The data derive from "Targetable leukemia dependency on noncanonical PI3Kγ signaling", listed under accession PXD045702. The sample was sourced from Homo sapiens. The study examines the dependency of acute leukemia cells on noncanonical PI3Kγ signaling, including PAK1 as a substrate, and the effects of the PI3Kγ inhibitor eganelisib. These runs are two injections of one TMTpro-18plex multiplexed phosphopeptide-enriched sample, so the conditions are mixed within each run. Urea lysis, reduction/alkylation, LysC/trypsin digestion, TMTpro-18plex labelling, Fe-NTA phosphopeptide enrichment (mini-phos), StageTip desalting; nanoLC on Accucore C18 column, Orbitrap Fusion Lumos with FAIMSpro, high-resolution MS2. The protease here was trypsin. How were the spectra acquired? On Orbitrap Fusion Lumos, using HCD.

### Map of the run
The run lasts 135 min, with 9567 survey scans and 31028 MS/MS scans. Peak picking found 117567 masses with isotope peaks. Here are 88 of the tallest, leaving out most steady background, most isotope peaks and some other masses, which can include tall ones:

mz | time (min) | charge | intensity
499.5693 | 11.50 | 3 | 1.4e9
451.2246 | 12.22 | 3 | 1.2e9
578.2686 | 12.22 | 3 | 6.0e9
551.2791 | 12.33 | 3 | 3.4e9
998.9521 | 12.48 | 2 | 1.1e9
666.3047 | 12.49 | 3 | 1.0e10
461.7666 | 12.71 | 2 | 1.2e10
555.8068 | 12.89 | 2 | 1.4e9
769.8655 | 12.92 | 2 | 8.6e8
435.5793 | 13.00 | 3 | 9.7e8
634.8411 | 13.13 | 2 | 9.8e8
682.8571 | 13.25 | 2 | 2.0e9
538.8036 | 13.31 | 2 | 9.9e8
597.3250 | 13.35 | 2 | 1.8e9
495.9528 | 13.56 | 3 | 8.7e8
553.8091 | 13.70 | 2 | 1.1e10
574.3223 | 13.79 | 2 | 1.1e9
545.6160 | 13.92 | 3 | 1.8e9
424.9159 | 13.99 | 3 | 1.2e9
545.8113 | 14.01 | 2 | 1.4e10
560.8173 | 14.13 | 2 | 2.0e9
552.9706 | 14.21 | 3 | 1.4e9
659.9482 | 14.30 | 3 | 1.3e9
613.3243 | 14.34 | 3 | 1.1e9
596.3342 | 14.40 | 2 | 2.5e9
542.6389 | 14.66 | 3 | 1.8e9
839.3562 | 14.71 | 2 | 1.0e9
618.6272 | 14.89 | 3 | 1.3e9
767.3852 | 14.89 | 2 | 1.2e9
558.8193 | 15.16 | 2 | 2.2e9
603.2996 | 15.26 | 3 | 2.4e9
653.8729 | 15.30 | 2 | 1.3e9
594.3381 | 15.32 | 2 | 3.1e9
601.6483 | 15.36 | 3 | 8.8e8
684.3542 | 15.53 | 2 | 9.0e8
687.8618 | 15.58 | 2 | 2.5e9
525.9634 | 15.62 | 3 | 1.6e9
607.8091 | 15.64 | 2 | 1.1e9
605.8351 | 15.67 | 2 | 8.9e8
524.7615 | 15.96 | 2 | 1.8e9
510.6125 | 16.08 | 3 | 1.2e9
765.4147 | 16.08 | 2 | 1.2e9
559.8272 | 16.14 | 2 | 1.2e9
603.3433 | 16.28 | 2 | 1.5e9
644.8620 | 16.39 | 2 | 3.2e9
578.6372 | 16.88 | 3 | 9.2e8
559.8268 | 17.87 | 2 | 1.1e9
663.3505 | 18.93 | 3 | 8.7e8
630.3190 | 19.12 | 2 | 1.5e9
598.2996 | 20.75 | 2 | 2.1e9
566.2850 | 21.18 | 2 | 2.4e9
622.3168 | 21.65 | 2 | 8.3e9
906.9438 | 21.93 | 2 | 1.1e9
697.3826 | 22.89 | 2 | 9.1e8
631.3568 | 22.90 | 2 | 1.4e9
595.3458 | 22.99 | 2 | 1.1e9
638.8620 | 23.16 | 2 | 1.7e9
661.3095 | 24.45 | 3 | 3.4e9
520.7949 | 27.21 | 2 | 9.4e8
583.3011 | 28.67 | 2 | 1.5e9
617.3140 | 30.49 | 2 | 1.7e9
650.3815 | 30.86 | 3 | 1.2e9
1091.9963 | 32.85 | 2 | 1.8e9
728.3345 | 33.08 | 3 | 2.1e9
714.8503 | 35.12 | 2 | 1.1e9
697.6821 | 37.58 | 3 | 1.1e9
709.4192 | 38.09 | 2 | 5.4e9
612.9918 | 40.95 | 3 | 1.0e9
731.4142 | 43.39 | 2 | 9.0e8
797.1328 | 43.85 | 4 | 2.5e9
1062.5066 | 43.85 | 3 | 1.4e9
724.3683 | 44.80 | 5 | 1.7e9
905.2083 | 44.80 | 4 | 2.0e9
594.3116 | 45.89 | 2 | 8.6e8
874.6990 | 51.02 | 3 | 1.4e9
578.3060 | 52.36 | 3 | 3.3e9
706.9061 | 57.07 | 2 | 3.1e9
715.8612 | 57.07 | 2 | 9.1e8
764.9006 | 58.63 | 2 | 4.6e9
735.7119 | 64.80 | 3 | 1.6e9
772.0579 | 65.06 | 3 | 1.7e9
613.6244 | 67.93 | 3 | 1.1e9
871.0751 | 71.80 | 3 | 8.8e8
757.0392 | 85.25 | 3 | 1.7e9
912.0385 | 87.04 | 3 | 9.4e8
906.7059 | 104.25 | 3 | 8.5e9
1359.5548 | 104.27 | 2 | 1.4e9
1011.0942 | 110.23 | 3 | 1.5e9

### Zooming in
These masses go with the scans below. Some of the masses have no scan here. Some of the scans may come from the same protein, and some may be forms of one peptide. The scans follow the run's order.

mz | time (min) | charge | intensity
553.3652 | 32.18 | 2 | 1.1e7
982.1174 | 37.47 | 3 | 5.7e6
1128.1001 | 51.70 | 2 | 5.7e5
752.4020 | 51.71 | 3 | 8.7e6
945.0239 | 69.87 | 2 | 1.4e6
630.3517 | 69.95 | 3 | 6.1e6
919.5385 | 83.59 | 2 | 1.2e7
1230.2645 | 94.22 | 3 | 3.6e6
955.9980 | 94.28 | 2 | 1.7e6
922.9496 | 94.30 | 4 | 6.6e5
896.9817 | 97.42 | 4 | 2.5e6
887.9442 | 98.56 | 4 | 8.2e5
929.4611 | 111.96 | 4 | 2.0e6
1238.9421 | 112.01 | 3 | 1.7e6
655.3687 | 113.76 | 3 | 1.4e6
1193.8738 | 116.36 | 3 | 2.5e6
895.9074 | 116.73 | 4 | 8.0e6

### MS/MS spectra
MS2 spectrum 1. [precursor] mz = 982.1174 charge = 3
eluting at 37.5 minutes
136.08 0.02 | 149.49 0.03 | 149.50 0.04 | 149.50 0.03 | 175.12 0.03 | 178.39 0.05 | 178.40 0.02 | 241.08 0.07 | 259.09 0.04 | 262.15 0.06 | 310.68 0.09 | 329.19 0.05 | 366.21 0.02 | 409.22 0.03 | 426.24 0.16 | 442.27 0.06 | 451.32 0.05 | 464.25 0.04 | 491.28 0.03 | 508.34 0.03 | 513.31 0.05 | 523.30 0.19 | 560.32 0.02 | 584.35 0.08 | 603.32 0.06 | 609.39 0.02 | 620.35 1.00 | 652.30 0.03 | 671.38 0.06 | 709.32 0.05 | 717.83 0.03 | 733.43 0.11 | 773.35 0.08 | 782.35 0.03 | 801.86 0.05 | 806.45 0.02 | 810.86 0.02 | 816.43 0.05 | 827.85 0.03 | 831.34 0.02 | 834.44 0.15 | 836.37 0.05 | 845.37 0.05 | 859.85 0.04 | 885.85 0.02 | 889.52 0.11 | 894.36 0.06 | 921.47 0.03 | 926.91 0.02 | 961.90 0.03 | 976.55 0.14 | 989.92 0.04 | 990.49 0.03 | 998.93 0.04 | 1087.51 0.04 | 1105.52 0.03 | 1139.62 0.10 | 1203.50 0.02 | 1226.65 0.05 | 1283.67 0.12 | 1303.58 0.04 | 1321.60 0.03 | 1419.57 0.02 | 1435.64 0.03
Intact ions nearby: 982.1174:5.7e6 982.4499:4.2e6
Potential peptides:
1. [TMTpro]-HAASYSS[Phospho]DSENQGSYSGVIPPPPGR 90%
2. [TMTpro]-HAASYS[Phospho]SDSENQGSYSGVIPPPPGR 5%
The peaks do not settle the modification site.
From: RalBP1-associated Eps domain-containing protein 1 (REPS1, Q96D71)
Assigned peaks for the leading candidate: y1 175.12 | y3 329.19 | y4 426.24 | y5 523.30 | y5 2+ 262.15 | y6 620.35 | y6 2+ 310.68 | y7 733.43 | y9 889.52 | y10 976.55 | y11 1139.62 | y12 1226.65 | y13 1283.67 | b1 442.27 | b2 513.31 | b3 584.35 | b4 671.38 | b5 834.44 | b6 921.47 | b8 1203.50 | b10 1419.57 | b12 2+ 831.34 | b13 2+ 859.85 | y4-NH3 409.22 | y6-NH3 603.32 | b5-H2O 816.43 | b7-H3PO4 990.49 | b8-H3PO4 1105.52 | b10-H3PO4 1321.60 | b11-H3PO4 1435.64 | b12-H3PO4 2+ 782.35 | b13-H3PO4 2+ 810.86 | b14-H2O 2+ 894.36 | a5 806.45 | imm. Y 136.08

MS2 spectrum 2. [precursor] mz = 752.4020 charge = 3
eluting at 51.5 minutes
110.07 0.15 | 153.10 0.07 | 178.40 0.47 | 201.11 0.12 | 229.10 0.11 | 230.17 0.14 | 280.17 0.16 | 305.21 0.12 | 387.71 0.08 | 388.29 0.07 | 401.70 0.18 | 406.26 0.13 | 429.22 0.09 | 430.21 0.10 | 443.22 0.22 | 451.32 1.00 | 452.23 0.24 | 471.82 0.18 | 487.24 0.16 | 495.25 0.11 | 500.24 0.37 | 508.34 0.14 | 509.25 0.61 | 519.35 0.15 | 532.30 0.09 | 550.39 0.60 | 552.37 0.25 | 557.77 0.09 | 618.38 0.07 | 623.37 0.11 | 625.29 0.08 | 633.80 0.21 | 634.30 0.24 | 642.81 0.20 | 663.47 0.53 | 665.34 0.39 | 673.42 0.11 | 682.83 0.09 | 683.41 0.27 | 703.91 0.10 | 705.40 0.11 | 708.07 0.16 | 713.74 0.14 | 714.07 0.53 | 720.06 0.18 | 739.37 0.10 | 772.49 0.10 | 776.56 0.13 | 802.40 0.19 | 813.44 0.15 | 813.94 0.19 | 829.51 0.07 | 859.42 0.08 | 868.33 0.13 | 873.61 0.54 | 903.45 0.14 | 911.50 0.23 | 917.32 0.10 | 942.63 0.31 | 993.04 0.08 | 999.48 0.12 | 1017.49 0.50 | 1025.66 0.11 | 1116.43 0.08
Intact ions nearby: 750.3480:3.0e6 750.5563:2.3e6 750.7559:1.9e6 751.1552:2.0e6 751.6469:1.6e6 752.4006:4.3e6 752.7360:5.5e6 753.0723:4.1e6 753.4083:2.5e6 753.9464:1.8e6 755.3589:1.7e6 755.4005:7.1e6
Potential peptides:
1. [TMTpro]-TGSDHTNPTS[Phospho]PLLVK[TMTpro] 98%
From: RalBP1-associated Eps domain-containing protein 1 (REPS1, Q96D71)
Assigned peaks: y1 451.32 | y2 550.39 | y3 663.47 | y4 776.56 | y5 873.61 | b1 406.26 | b4 665.34 | b5 802.40 | b5 2+ 401.70 | b6 903.45 | b6 2+ 452.23 | b7 1017.49 | b7 2+ 509.25 | b8 2+ 557.77 | y6-H3PO4 942.63 | y6-H3PO4 2+ 471.82 | b3-H2O 532.30 | b6-H2O 2+ 443.22 | b7-H2O 999.48 | b7-H2O 2+ 500.24 | b10-H3PO4 2+ 642.81 | imm. H 110.07 | cleaved tag 305.21

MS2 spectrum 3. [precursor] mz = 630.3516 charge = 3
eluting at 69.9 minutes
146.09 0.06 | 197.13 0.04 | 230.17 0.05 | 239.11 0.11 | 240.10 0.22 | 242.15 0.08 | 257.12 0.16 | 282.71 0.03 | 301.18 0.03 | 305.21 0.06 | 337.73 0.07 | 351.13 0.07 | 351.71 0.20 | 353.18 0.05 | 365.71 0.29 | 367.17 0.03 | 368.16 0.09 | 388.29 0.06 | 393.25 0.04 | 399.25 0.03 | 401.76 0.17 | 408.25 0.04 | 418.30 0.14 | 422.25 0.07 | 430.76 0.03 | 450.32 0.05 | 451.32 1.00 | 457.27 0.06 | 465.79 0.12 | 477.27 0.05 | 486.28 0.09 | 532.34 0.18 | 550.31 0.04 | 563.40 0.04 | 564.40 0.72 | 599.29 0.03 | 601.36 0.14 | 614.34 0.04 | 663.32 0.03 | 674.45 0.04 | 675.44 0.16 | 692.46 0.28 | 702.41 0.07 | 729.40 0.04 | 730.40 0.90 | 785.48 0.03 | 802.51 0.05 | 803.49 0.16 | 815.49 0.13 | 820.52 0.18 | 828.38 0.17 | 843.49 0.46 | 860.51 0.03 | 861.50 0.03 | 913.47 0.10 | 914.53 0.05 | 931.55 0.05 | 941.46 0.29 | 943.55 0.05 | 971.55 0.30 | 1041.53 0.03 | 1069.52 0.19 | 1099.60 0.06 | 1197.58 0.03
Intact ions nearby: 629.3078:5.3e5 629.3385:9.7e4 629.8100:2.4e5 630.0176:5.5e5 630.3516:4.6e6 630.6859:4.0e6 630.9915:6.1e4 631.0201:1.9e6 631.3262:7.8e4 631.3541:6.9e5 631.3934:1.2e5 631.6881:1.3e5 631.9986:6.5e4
Potential peptides:
1. [TMTpro]-LNS[Phospho]ELQQQLK[TMTpro] 99%
From: RalBP1-associated Eps domain-containing protein 1 (REPS1, Q96D71) (or a close relative)
Assigned peaks: y1 451.32 | y2 564.40 | y2 2+ 282.71 | y3 692.46 | y4 820.52 | b1 418.30 | b2 532.34 | b4 828.38 | b5 941.46 | b6 1069.52 | b7 1197.58 | y3-H2O 674.45 | y3-NH3 675.44 | y4-H2O 802.51 | y4-NH3 803.49 | y5-NH3 931.55 | b3-H3PO4 601.36 | b4-H3PO4 730.40 | b5-H3PO4 843.49 | b6-H3PO4 971.55 | b7-H3PO4 1099.60 | a5 913.47 | a6 1041.53 | int(LQ) 242.15 | int(QQ) 257.12 | cleaved tag 305.21

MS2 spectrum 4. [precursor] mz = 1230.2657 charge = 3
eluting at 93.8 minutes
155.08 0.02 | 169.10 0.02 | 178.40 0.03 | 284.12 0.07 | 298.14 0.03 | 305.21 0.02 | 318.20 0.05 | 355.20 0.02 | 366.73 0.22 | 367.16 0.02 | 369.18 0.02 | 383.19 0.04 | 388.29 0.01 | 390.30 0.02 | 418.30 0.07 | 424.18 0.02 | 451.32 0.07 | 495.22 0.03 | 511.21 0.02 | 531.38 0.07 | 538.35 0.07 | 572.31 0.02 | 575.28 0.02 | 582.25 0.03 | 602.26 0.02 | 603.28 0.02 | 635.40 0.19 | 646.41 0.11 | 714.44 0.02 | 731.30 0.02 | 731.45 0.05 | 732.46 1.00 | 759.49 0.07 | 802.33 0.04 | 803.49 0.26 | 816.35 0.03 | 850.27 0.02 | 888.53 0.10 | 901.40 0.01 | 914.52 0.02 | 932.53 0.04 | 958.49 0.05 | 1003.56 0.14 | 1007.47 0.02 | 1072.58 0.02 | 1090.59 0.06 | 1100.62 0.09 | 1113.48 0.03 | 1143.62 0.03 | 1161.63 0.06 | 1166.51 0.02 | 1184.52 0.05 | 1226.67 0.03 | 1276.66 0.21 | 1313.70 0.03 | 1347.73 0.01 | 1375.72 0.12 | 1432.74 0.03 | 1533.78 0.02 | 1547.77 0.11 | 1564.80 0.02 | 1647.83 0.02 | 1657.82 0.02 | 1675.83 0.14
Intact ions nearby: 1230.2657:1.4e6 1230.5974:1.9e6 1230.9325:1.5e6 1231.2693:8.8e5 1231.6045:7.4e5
Potential peptides:
1. [TMTpro]-LIDLEDSADVGDQPGEVGYSGS[Phospho]PAEAPPSK[TMTpro] 90%
2. [TMTpro]-LIDLEDSADVGDQPGEVGYS[Phospho]GSPAEAPPSK[TMTpro] 10%
The peaks do not settle the modification site.
From: RalBP1-associated Eps domain-containing protein 1 (REPS1, Q96D71)
Assigned peaks for the leading candidate: y1 451.32 | y2 538.35 | y3 635.40 | y3 2+ 318.20 | y4 732.46 | y4 2+ 366.73 | y5 803.49 | y6 932.53 | y8 1100.62 | y17 2+ 1007.47 | b1 418.30 | b2 531.38 | b3 646.41 | b4 759.49 | b5 888.53 | b6 1003.56 | b7 1090.59 | b8 1161.63 | b9 1276.66 | b10 1375.72 | b11 1432.74 | b12 1547.77 | b13 1675.83 | y4-H2O 714.44 | y6-H2O 914.52 | y10-H3PO4 1226.67 | y11-H3PO4 1313.70 | y13-H3PO4 1533.78 | y17-H3PO4 2+ 958.49 | b7-H2O 1072.58 | b8-H2O 1143.62 | b13-H2O 1657.82 | a1 390.30 | a10 1347.73 | a13 1647.83 | int(PG) 155.08 | int(PA) 169.10 | int(PGE) 284.12 | int(PAE) 298.14 | int(PAEA) 369.18 | int(PGEV) 383.19 | int(PGEVGY) 603.28 | cleaved tag 305.21

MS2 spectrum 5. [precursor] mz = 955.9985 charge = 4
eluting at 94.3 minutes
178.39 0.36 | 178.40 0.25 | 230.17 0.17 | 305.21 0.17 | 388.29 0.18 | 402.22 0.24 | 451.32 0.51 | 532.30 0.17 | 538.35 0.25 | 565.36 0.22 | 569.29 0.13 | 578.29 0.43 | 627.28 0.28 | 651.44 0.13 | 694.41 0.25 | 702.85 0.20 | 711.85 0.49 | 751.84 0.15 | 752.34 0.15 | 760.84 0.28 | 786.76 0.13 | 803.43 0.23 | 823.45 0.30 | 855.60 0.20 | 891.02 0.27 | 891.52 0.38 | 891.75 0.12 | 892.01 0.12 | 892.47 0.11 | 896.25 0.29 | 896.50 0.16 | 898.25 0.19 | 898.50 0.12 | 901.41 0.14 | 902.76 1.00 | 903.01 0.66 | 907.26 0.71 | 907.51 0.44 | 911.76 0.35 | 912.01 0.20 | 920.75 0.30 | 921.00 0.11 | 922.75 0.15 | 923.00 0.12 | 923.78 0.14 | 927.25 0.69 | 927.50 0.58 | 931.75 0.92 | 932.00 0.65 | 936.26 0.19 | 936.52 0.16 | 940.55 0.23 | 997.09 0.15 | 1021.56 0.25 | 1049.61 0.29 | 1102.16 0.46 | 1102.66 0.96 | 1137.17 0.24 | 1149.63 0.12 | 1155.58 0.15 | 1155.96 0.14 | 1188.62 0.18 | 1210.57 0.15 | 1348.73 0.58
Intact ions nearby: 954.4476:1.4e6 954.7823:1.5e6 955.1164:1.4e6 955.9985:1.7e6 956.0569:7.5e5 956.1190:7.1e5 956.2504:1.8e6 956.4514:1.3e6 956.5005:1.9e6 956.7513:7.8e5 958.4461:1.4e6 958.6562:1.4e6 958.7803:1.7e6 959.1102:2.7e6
Potential peptides:
1. [TMTpro]-RTGS[Phospho]DHTNPTS[Phospho]PLLVK[TMTpro]PSDLLEENK[TMTpro] 65%
2. [TMTpro]-RT[Phospho]GSDHTNPTS[Phospho]PLLVK[TMTpro]PSDLLEENK[TMTpro] 30%
The peaks do not settle the modification site.
From: RalBP1-associated Eps domain-containing protein 1 (REPS1, Q96D71)
Assigned peaks for the leading candidate: y1 451.32 | y2 565.36 | y3 694.41 | y4 823.45 | y5 936.52 | y6 1049.61 | y9 1348.73 | y10 2+ 891.02 | y11 2+ 940.55 | y12 2+ 997.09 | y14 2+ 1102.16 | b5 901.41 | b8 2+ 627.28 | b5-H3PO4 803.43 | b5-H3PO4 2+ 402.22 | b8-H3PO4 1155.58 | b8-H3PO4 2+ 578.29 | b11-H3PO4 2+ 760.84 | int(PLLVK[TMTpro]) 855.60 | cleaved tag 305.21 | y10 2+ 13C 891.52 | y14 2+ 13C 1102.66

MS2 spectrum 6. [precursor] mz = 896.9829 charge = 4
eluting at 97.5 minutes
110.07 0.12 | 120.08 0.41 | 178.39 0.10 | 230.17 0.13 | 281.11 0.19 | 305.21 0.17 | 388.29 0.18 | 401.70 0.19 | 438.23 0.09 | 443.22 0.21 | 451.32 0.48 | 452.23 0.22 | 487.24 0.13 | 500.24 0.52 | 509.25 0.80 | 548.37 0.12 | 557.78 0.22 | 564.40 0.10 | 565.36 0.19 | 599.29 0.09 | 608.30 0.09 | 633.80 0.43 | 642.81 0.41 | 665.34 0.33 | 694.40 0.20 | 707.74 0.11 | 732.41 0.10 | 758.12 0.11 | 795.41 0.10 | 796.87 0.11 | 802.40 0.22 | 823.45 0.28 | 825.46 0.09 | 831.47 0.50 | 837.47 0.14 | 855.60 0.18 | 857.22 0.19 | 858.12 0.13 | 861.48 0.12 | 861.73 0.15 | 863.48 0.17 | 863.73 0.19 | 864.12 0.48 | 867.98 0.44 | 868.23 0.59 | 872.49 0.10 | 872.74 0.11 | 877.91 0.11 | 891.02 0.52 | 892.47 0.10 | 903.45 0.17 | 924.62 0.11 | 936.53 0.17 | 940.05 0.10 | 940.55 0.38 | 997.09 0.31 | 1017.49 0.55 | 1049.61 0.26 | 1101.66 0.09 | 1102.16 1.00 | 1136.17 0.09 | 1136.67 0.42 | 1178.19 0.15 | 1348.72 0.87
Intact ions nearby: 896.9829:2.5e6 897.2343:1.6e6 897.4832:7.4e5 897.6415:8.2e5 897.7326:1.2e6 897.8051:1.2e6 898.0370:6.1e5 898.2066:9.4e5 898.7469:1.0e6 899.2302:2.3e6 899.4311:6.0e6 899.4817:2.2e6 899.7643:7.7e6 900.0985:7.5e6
Against scan 2, this peptide measures about 1329.72 Da heavier. The peaks in common include that scan's b5, b5 2+, b6, b6 2+, b7, b7 2+, b8 2+ and y1.
Potential peptides:
1. [TMTpro]-TGSDHTNPTS[Phospho]PLLVK[TMTpro]PSDLLEENK[TMTpro] 95%
From: RalBP1-associated Eps domain-containing protein 1 (REPS1, Q96D71)
Assigned peaks: y1 451.32 | y2 565.36 | y3 694.40 | y4 823.45 | y5 936.53 | y6 1049.61 | y9 1348.72 | y10 2+ 891.02 | y11 2+ 940.55 | y12 2+ 997.09 | y14 2+ 1102.16 | b4 665.34 | b5 802.40 | b5 2+ 401.70 | b6 903.45 | b6 2+ 452.23 | b7 1017.49 | b7 2+ 509.25 | b8 2+ 557.78 | b9 2+ 608.30 | b12 2+ 796.87 | y15-H3PO4 2+ 1136.67 | b6-H2O 2+ 443.22 | b7-H2O 2+ 500.24 | b9-H2O 2+ 599.29 | b10-H3PO4 2+ 642.81 | p-H3PO4 4+ 872.49 | p-H2O 4+ 892.47 | int(K[TMTpro]PSD) 732.41 | int(PLLVK[TMTpro]) 855.60 | imm. H 110.07 | cleaved tag 305.21 | p-H3PO4 4+ 13C 872.74

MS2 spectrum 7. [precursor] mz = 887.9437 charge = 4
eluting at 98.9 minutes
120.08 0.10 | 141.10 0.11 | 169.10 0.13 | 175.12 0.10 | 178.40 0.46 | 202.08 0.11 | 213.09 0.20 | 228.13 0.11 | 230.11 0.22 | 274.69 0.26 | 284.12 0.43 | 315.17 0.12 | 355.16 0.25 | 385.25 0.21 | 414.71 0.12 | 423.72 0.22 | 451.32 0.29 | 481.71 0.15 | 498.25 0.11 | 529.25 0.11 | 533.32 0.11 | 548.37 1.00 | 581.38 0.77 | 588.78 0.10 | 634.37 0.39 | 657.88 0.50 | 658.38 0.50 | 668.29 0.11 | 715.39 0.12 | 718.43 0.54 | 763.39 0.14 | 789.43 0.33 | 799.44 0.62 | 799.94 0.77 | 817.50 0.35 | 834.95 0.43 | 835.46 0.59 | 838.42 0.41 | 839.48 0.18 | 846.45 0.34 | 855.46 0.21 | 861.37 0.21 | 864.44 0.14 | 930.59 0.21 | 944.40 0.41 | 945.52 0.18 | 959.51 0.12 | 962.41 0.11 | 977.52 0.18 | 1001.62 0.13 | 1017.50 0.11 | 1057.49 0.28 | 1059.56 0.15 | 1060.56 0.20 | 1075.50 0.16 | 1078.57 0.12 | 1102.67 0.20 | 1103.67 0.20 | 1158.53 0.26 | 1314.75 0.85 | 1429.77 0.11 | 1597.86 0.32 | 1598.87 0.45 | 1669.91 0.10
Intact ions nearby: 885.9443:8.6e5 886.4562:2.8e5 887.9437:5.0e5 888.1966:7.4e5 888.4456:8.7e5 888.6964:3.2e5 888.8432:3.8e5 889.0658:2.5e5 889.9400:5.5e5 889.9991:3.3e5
Potential peptides:
1. [TMTpro]-SS[Phospho]SSQTLTQFDSNIAPADPDTAIVHPVPIR 40%
2. [TMTpro]-SSS[Phospho]SQTLTQFDSNIAPADPDTAIVHPVPIR 30%
3. [TMTpro]-S[Phospho]SSSQTLTQFDSNIAPADPDTAIVHPVPIR 25%
4. [TMTpro]-SSSS[Phospho]QTLTQFDSNIAPADPDTAIVHPVPIR 5%
The peaks do not settle the modification site.
From: RalBP1-associated Eps domain-containing protein 1 (REPS1, Q96D71)
Assigned peaks for the leading candidate: y1 175.12 | y3 385.25 | y5 581.38 | y6 718.43 | y7 817.50 | y8 930.59 | y9 1001.62 | y10 1102.67 | y12 1314.75 | y12 2+ 657.88 | y13 1429.77 | y13 2+ 715.39 | y15 1597.86 | y15 2+ 799.44 | y16 2+ 834.95 | b5 861.37 | b6 962.41 | b7 1075.50 | b5-H3PO4 763.39 | b6-H3PO4 864.44 | b6-H2O 944.40 | b7-H3PO4 977.52 | b7-H2O 1057.49 | b8-H3PO4 1078.57 | b8-H2O 1158.53 | int(AP-CO) 141.10 | int(AP) 169.10 | int(SN) 202.08 | int(DP) 213.09 | int(NI) 228.13 | int(QT) 230.11 | int(PAD) 284.12 | int(SNI) 315.17 | int(APAD) 355.16 | int(PDTAI) 498.25 | imm. F 120.08 | y12 2+ 13C 658.38 | y15 2+ 13C 799.94 | y16 2+ 13C 835.46 | y10 13C 1103.67 | y15 13C 1598.87

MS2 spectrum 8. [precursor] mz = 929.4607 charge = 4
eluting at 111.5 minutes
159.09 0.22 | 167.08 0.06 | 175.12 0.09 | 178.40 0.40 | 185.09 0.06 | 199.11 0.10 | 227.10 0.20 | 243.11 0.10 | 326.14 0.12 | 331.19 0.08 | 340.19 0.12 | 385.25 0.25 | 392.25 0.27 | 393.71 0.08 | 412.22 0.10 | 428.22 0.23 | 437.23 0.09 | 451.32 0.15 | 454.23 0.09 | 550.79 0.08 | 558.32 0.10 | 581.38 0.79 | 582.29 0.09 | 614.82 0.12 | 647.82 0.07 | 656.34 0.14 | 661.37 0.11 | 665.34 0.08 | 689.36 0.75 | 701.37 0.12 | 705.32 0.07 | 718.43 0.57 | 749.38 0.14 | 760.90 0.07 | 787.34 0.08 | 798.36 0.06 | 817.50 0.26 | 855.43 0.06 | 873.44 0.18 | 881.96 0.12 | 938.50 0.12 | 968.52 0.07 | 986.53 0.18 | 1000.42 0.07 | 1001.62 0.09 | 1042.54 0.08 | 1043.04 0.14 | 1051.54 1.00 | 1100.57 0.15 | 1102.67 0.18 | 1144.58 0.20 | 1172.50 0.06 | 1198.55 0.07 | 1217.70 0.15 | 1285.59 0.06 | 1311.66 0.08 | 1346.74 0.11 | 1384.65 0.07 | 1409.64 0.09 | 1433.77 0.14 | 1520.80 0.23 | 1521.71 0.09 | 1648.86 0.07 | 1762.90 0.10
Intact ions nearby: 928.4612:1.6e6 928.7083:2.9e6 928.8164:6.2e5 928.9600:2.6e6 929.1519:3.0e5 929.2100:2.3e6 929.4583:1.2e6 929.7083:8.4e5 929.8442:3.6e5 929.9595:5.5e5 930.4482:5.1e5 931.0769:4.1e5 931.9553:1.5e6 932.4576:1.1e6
Potential peptides:
1. [TMTpro]-SPS[Phospho]MPSLNQTWPELNQSSEDTAIVHPVPIR 95%
From: a variant or close relative of RalBP1-associated Eps domain-containing protein 1 (REPS1, Q96D71)
Assigned peaks: y1 175.12 | y3 385.25 | y5 581.38 | y6 718.43 | y7 817.50 | y9 1001.62 | y10 1102.67 | y11 1217.70 | y12 1346.74 | y13 1433.77 | y14 1520.80 | y14 2+ 760.90 | y15 1648.86 | y16 1762.90 | y16 2+ 881.96 | y17 2+ 938.50 | y19 2+ 1051.54 | y19 3+ 701.37 | y20 2+ 1144.58 | b1 392.25 | b4 787.34 | b8 1198.55 | y19-H2O 2+ 1042.54 | y19-NH3 2+ 1043.04 | b3-H3PO4 558.32 | b4-H3PO4 689.36 | b6-H3PO4 873.44 | b7-H3PO4 986.53 | b8-H3PO4 1100.57 | b10-H2O 1409.64 | int(PS-H2O) 167.08 | int(PS) 185.09 | int(PE-CO) 199.11 | int(PE) 227.10 | int(NQ) 243.11 | int(PEL) 340.19 | int(PSLN) 412.22 | int(PELN) 454.23 | int(PELNQ) 582.29 | imm. W 159.09

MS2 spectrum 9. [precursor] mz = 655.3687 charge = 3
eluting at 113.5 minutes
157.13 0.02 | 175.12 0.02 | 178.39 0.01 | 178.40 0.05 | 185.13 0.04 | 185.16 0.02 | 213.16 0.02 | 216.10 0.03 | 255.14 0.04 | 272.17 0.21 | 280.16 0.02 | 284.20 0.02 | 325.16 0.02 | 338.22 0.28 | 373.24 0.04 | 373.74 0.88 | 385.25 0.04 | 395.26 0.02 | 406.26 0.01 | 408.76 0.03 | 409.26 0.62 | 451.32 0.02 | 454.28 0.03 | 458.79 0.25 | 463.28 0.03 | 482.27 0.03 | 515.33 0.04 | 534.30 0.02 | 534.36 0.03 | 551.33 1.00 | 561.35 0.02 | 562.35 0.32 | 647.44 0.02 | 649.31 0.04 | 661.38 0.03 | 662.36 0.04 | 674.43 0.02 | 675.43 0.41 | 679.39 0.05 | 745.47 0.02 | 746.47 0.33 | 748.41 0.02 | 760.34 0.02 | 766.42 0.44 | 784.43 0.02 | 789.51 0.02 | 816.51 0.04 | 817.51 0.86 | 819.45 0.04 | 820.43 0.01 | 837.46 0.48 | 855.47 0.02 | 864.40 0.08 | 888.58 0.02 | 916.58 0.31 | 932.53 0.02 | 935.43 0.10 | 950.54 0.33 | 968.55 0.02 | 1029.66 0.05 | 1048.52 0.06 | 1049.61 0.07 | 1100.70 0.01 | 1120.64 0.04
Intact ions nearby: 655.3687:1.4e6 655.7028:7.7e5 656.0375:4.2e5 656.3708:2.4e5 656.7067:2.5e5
Potential peptides:
1. [TMTpro]-TGVLAAVLASQPS[Phospho]IPR 99%
From: RalBP1-associated Eps domain-containing protein 1 (REPS1, Q96D71)
Assigned peaks: y1 175.12 | y2 272.17 | y3 385.25 | y5 649.31 | y5 2+ 325.16 | y7 864.40 | y8 935.43 | y9 1048.52 | b1 406.26 | b2 463.28 | b3 562.35 | b4 675.43 | b5 746.47 | b6 817.51 | b7 916.58 | b8 1029.66 | b9 1100.70 | y2-NH3 255.14 | y4-H3PO4 454.28 | y5-H3PO4 551.33 | y6-H3PO4 679.39 | y6-NH3 760.34 | y7-H3PO4 766.42 | y8-H3PO4 837.46 | y9-H3PO4 950.54 | y10-H3PO4 1049.61 | y11-H3PO4 1120.64 | a3 534.36 | a4 647.44 | a6 789.51 | a7 888.58 | int(LA-CO) 157.13 | int(LA) 185.13 | int(VL-CO) 185.16 | int(VL) 213.16 | int(SQ) 216.10 | int(VLA) 284.20

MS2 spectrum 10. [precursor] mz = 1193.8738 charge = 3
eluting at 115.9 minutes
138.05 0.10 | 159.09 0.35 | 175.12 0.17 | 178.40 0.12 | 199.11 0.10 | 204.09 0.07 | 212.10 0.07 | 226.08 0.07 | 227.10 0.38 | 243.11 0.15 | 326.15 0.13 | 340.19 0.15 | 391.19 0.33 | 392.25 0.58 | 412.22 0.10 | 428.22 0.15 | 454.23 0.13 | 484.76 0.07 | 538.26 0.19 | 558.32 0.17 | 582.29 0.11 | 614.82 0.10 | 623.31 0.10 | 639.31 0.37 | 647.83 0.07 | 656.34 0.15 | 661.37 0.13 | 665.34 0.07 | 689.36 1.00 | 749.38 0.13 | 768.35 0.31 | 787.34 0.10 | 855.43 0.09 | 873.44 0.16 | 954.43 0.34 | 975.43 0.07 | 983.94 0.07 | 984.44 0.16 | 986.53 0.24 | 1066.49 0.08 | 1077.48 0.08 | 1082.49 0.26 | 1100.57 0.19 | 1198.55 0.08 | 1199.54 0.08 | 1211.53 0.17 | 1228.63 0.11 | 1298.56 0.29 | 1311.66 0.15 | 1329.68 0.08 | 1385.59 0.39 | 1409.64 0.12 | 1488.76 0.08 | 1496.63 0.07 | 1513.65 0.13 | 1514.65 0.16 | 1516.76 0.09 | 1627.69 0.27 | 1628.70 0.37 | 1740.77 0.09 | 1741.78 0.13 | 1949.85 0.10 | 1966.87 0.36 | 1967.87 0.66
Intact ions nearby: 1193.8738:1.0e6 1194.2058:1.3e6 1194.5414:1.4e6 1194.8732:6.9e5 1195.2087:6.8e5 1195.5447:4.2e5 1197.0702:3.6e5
Potential peptides:
1. [TMTpro]-SPS[Phospho]MPSLNQTWPELNQSSEQWETFSER 98%
From: RalBP1-associated Eps domain-containing protein 1 (REPS1, Q96D71)
Assigned peaks: y1 175.12 | y3 391.19 | y4 538.26 | y5 639.31 | y6 768.35 | y7 954.43 | y8 1082.49 | y9 1211.53 | y10 1298.56 | y11 1385.59 | y12 1513.65 | y13 1627.69 | y14 1740.77 | y16 1966.87 | y16 2+ 983.94 | b1 392.25 | b4 787.34 | b8 1198.55 | y12-NH3 1496.63 | y16-NH3 1949.85 | y16-NH3 2+ 975.43 | b3-H3PO4 558.32 | b4-H3PO4 689.36 | b6-H3PO4 873.44 | b7-H3PO4 986.53 | b7-H2O 1066.49 | b8-H3PO4 1100.57 | b9-H3PO4 1228.63 | b10-H3PO4 1329.68 | b10-H2O 1409.64 | int(PE-CO) 199.11 | int(PE) 227.10 | int(NQ) 243.11 | int(PEL) 340.19 | int(PSLN) 412.22 | int(PELN) 454.23 | int(PELNQ) 582.29 | imm. W 159.09 | b8 13C 1199.54 | y12 13C 1514.65 | y13 13C 1628.70 | y14 13C 1741.78 | y16 13C 1967.87

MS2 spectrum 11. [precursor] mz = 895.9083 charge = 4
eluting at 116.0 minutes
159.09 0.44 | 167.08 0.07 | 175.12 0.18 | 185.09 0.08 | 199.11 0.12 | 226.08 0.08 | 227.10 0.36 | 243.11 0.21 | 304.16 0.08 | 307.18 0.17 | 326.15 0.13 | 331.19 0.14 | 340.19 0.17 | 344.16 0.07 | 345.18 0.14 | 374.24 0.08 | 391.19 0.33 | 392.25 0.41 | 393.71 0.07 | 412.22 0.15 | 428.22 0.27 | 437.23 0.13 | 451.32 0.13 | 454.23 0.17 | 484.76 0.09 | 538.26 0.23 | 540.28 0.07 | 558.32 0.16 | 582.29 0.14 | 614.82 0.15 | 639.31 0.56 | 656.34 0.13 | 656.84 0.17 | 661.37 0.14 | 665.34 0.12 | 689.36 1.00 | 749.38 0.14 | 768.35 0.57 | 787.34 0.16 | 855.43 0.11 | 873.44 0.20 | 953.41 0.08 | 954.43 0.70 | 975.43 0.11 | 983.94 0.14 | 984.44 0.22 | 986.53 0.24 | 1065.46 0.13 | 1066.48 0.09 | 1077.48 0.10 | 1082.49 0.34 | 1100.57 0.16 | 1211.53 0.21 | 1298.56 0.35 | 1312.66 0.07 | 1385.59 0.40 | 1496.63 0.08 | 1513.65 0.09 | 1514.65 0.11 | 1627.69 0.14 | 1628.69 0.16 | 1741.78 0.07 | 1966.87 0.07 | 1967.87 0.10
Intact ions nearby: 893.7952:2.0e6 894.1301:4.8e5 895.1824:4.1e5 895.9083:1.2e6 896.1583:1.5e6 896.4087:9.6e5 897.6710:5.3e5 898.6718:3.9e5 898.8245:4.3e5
Potential peptides:
1. [TMTpro]-SPS[Phospho]MPSLNQTWPELNQSSEQWETFSER picked at isotope +1 90%
2. [TMTpro]-S[Phospho]PSMPSLNQTWPELNQSSEQWETFSER picked at isotope +1 10%
The peaks do not settle the modification site.
From: RalBP1-associated Eps domain-containing protein 1 (REPS1, Q96D71)
Assigned peaks for the leading candidate: y1 175.12 | y2 304.16 | y3 391.19 | y4 538.26 | y5 639.31 | y6 768.35 | y7 954.43 | y8 1082.49 | y9 1211.53 | y10 1298.56 | y11 1385.59 | y12 1513.65 | y13 1627.69 | y16 1966.87 | y16 2+ 983.94 | b1 392.25 | b4 787.34 | y8-NH3 1065.46 | y12-NH3 1496.63 | y16-NH3 2+ 975.43 | b3-H3PO4 558.32 | b4-H3PO4 689.36 | b6-H3PO4 873.44 | b6-H2O 953.41 | b7-H3PO4 986.53 | b8-H3PO4 1100.57 | int(PS-H2O) 167.08 | int(PS) 185.09 | int(PE-CO) 199.11 | int(PE) 227.10 | int(NQ) 243.11 | int(NQT-H2O) 326.15 | int(PEL) 340.19 | int(NQT) 344.16 | int(PSLN) 412.22 | int(PELN) 454.23 | int(PSLNQ) 540.28 | int(PELNQ) 582.29 | imm. W 159.09 | y16 2+ 13C 984.44 | y12 13C 1514.65 | y13 13C 1628.69 | y16 13C 1967.87

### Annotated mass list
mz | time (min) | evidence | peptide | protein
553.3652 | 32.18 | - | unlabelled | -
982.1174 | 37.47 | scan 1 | [TMTpro]-HAASYSS[Phospho]DSENQGSYSGVIPPPPGR (site uncertain) | REPS1
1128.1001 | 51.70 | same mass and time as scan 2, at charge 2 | [TMTpro]-TGSDHTNPTS[Phospho]PLLVK[TMTpro] | REPS1
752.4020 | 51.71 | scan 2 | [TMTpro]-TGSDHTNPTS[Phospho]PLLVK[TMTpro] | REPS1
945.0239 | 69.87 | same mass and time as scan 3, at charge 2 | [TMTpro]-LNS[Phospho]ELQQQLK[TMTpro] | REPS1 (or a close relative)
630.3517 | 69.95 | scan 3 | [TMTpro]-LNS[Phospho]ELQQQLK[TMTpro] | REPS1 (or a close relative)
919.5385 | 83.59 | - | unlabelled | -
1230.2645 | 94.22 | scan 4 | [TMTpro]-LIDLEDSADVGDQPGEVGYSGS[Phospho]PAEAPPSK[TMTpro] (site uncertain) | REPS1
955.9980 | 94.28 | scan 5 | [TMTpro]-RTGS[Phospho]DHTNPTS[Phospho]PLLVK[TMTpro]PSDLLEENK[TMTpro] (site uncertain) | REPS1
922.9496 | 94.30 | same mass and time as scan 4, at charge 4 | [TMTpro]-LIDLEDSADVGDQPGEVGYSGS[Phospho]PAEAPPSK[TMTpro] (site uncertain) | REPS1
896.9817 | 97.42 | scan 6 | [TMTpro]-TGSDHTNPTS[Phospho]PLLVK[TMTpro]PSDLLEENK[TMTpro] | REPS1
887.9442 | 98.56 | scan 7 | [TMTpro]-SS[Phospho]SSQTLTQFDSNIAPADPDTAIVHPVPIR (site uncertain) | REPS1
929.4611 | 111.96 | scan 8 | [TMTpro]-SPS[Phospho]MPSLNQTWPELNQSSEDTAIVHPVPIR | a variant or close relative of REPS1
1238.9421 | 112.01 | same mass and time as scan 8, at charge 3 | [TMTpro]-SPS[Phospho]MPSLNQTWPELNQSSEDTAIVHPVPIR | a variant or close relative of REPS1
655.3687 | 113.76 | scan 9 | [TMTpro]-TGVLAAVLASQPS[Phospho]IPR | REPS1
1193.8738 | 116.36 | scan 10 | [TMTpro]-SPS[Phospho]MPSLNQTWPELNQSSEQWETFSER | REPS1
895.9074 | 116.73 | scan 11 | [TMTpro]-SPS[Phospho]MPSLNQTWPELNQSSEQWETFSER picked at isotope +1 (site uncertain) | REPS1

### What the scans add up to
- Scans 1, 2, 3, 4, 5, 6, 7, 8, 9, 10 and 11: 10 peptides of RalBP1-associated Eps domain-containing protein 1 (REPS1, Q96D71) or of its close relatives.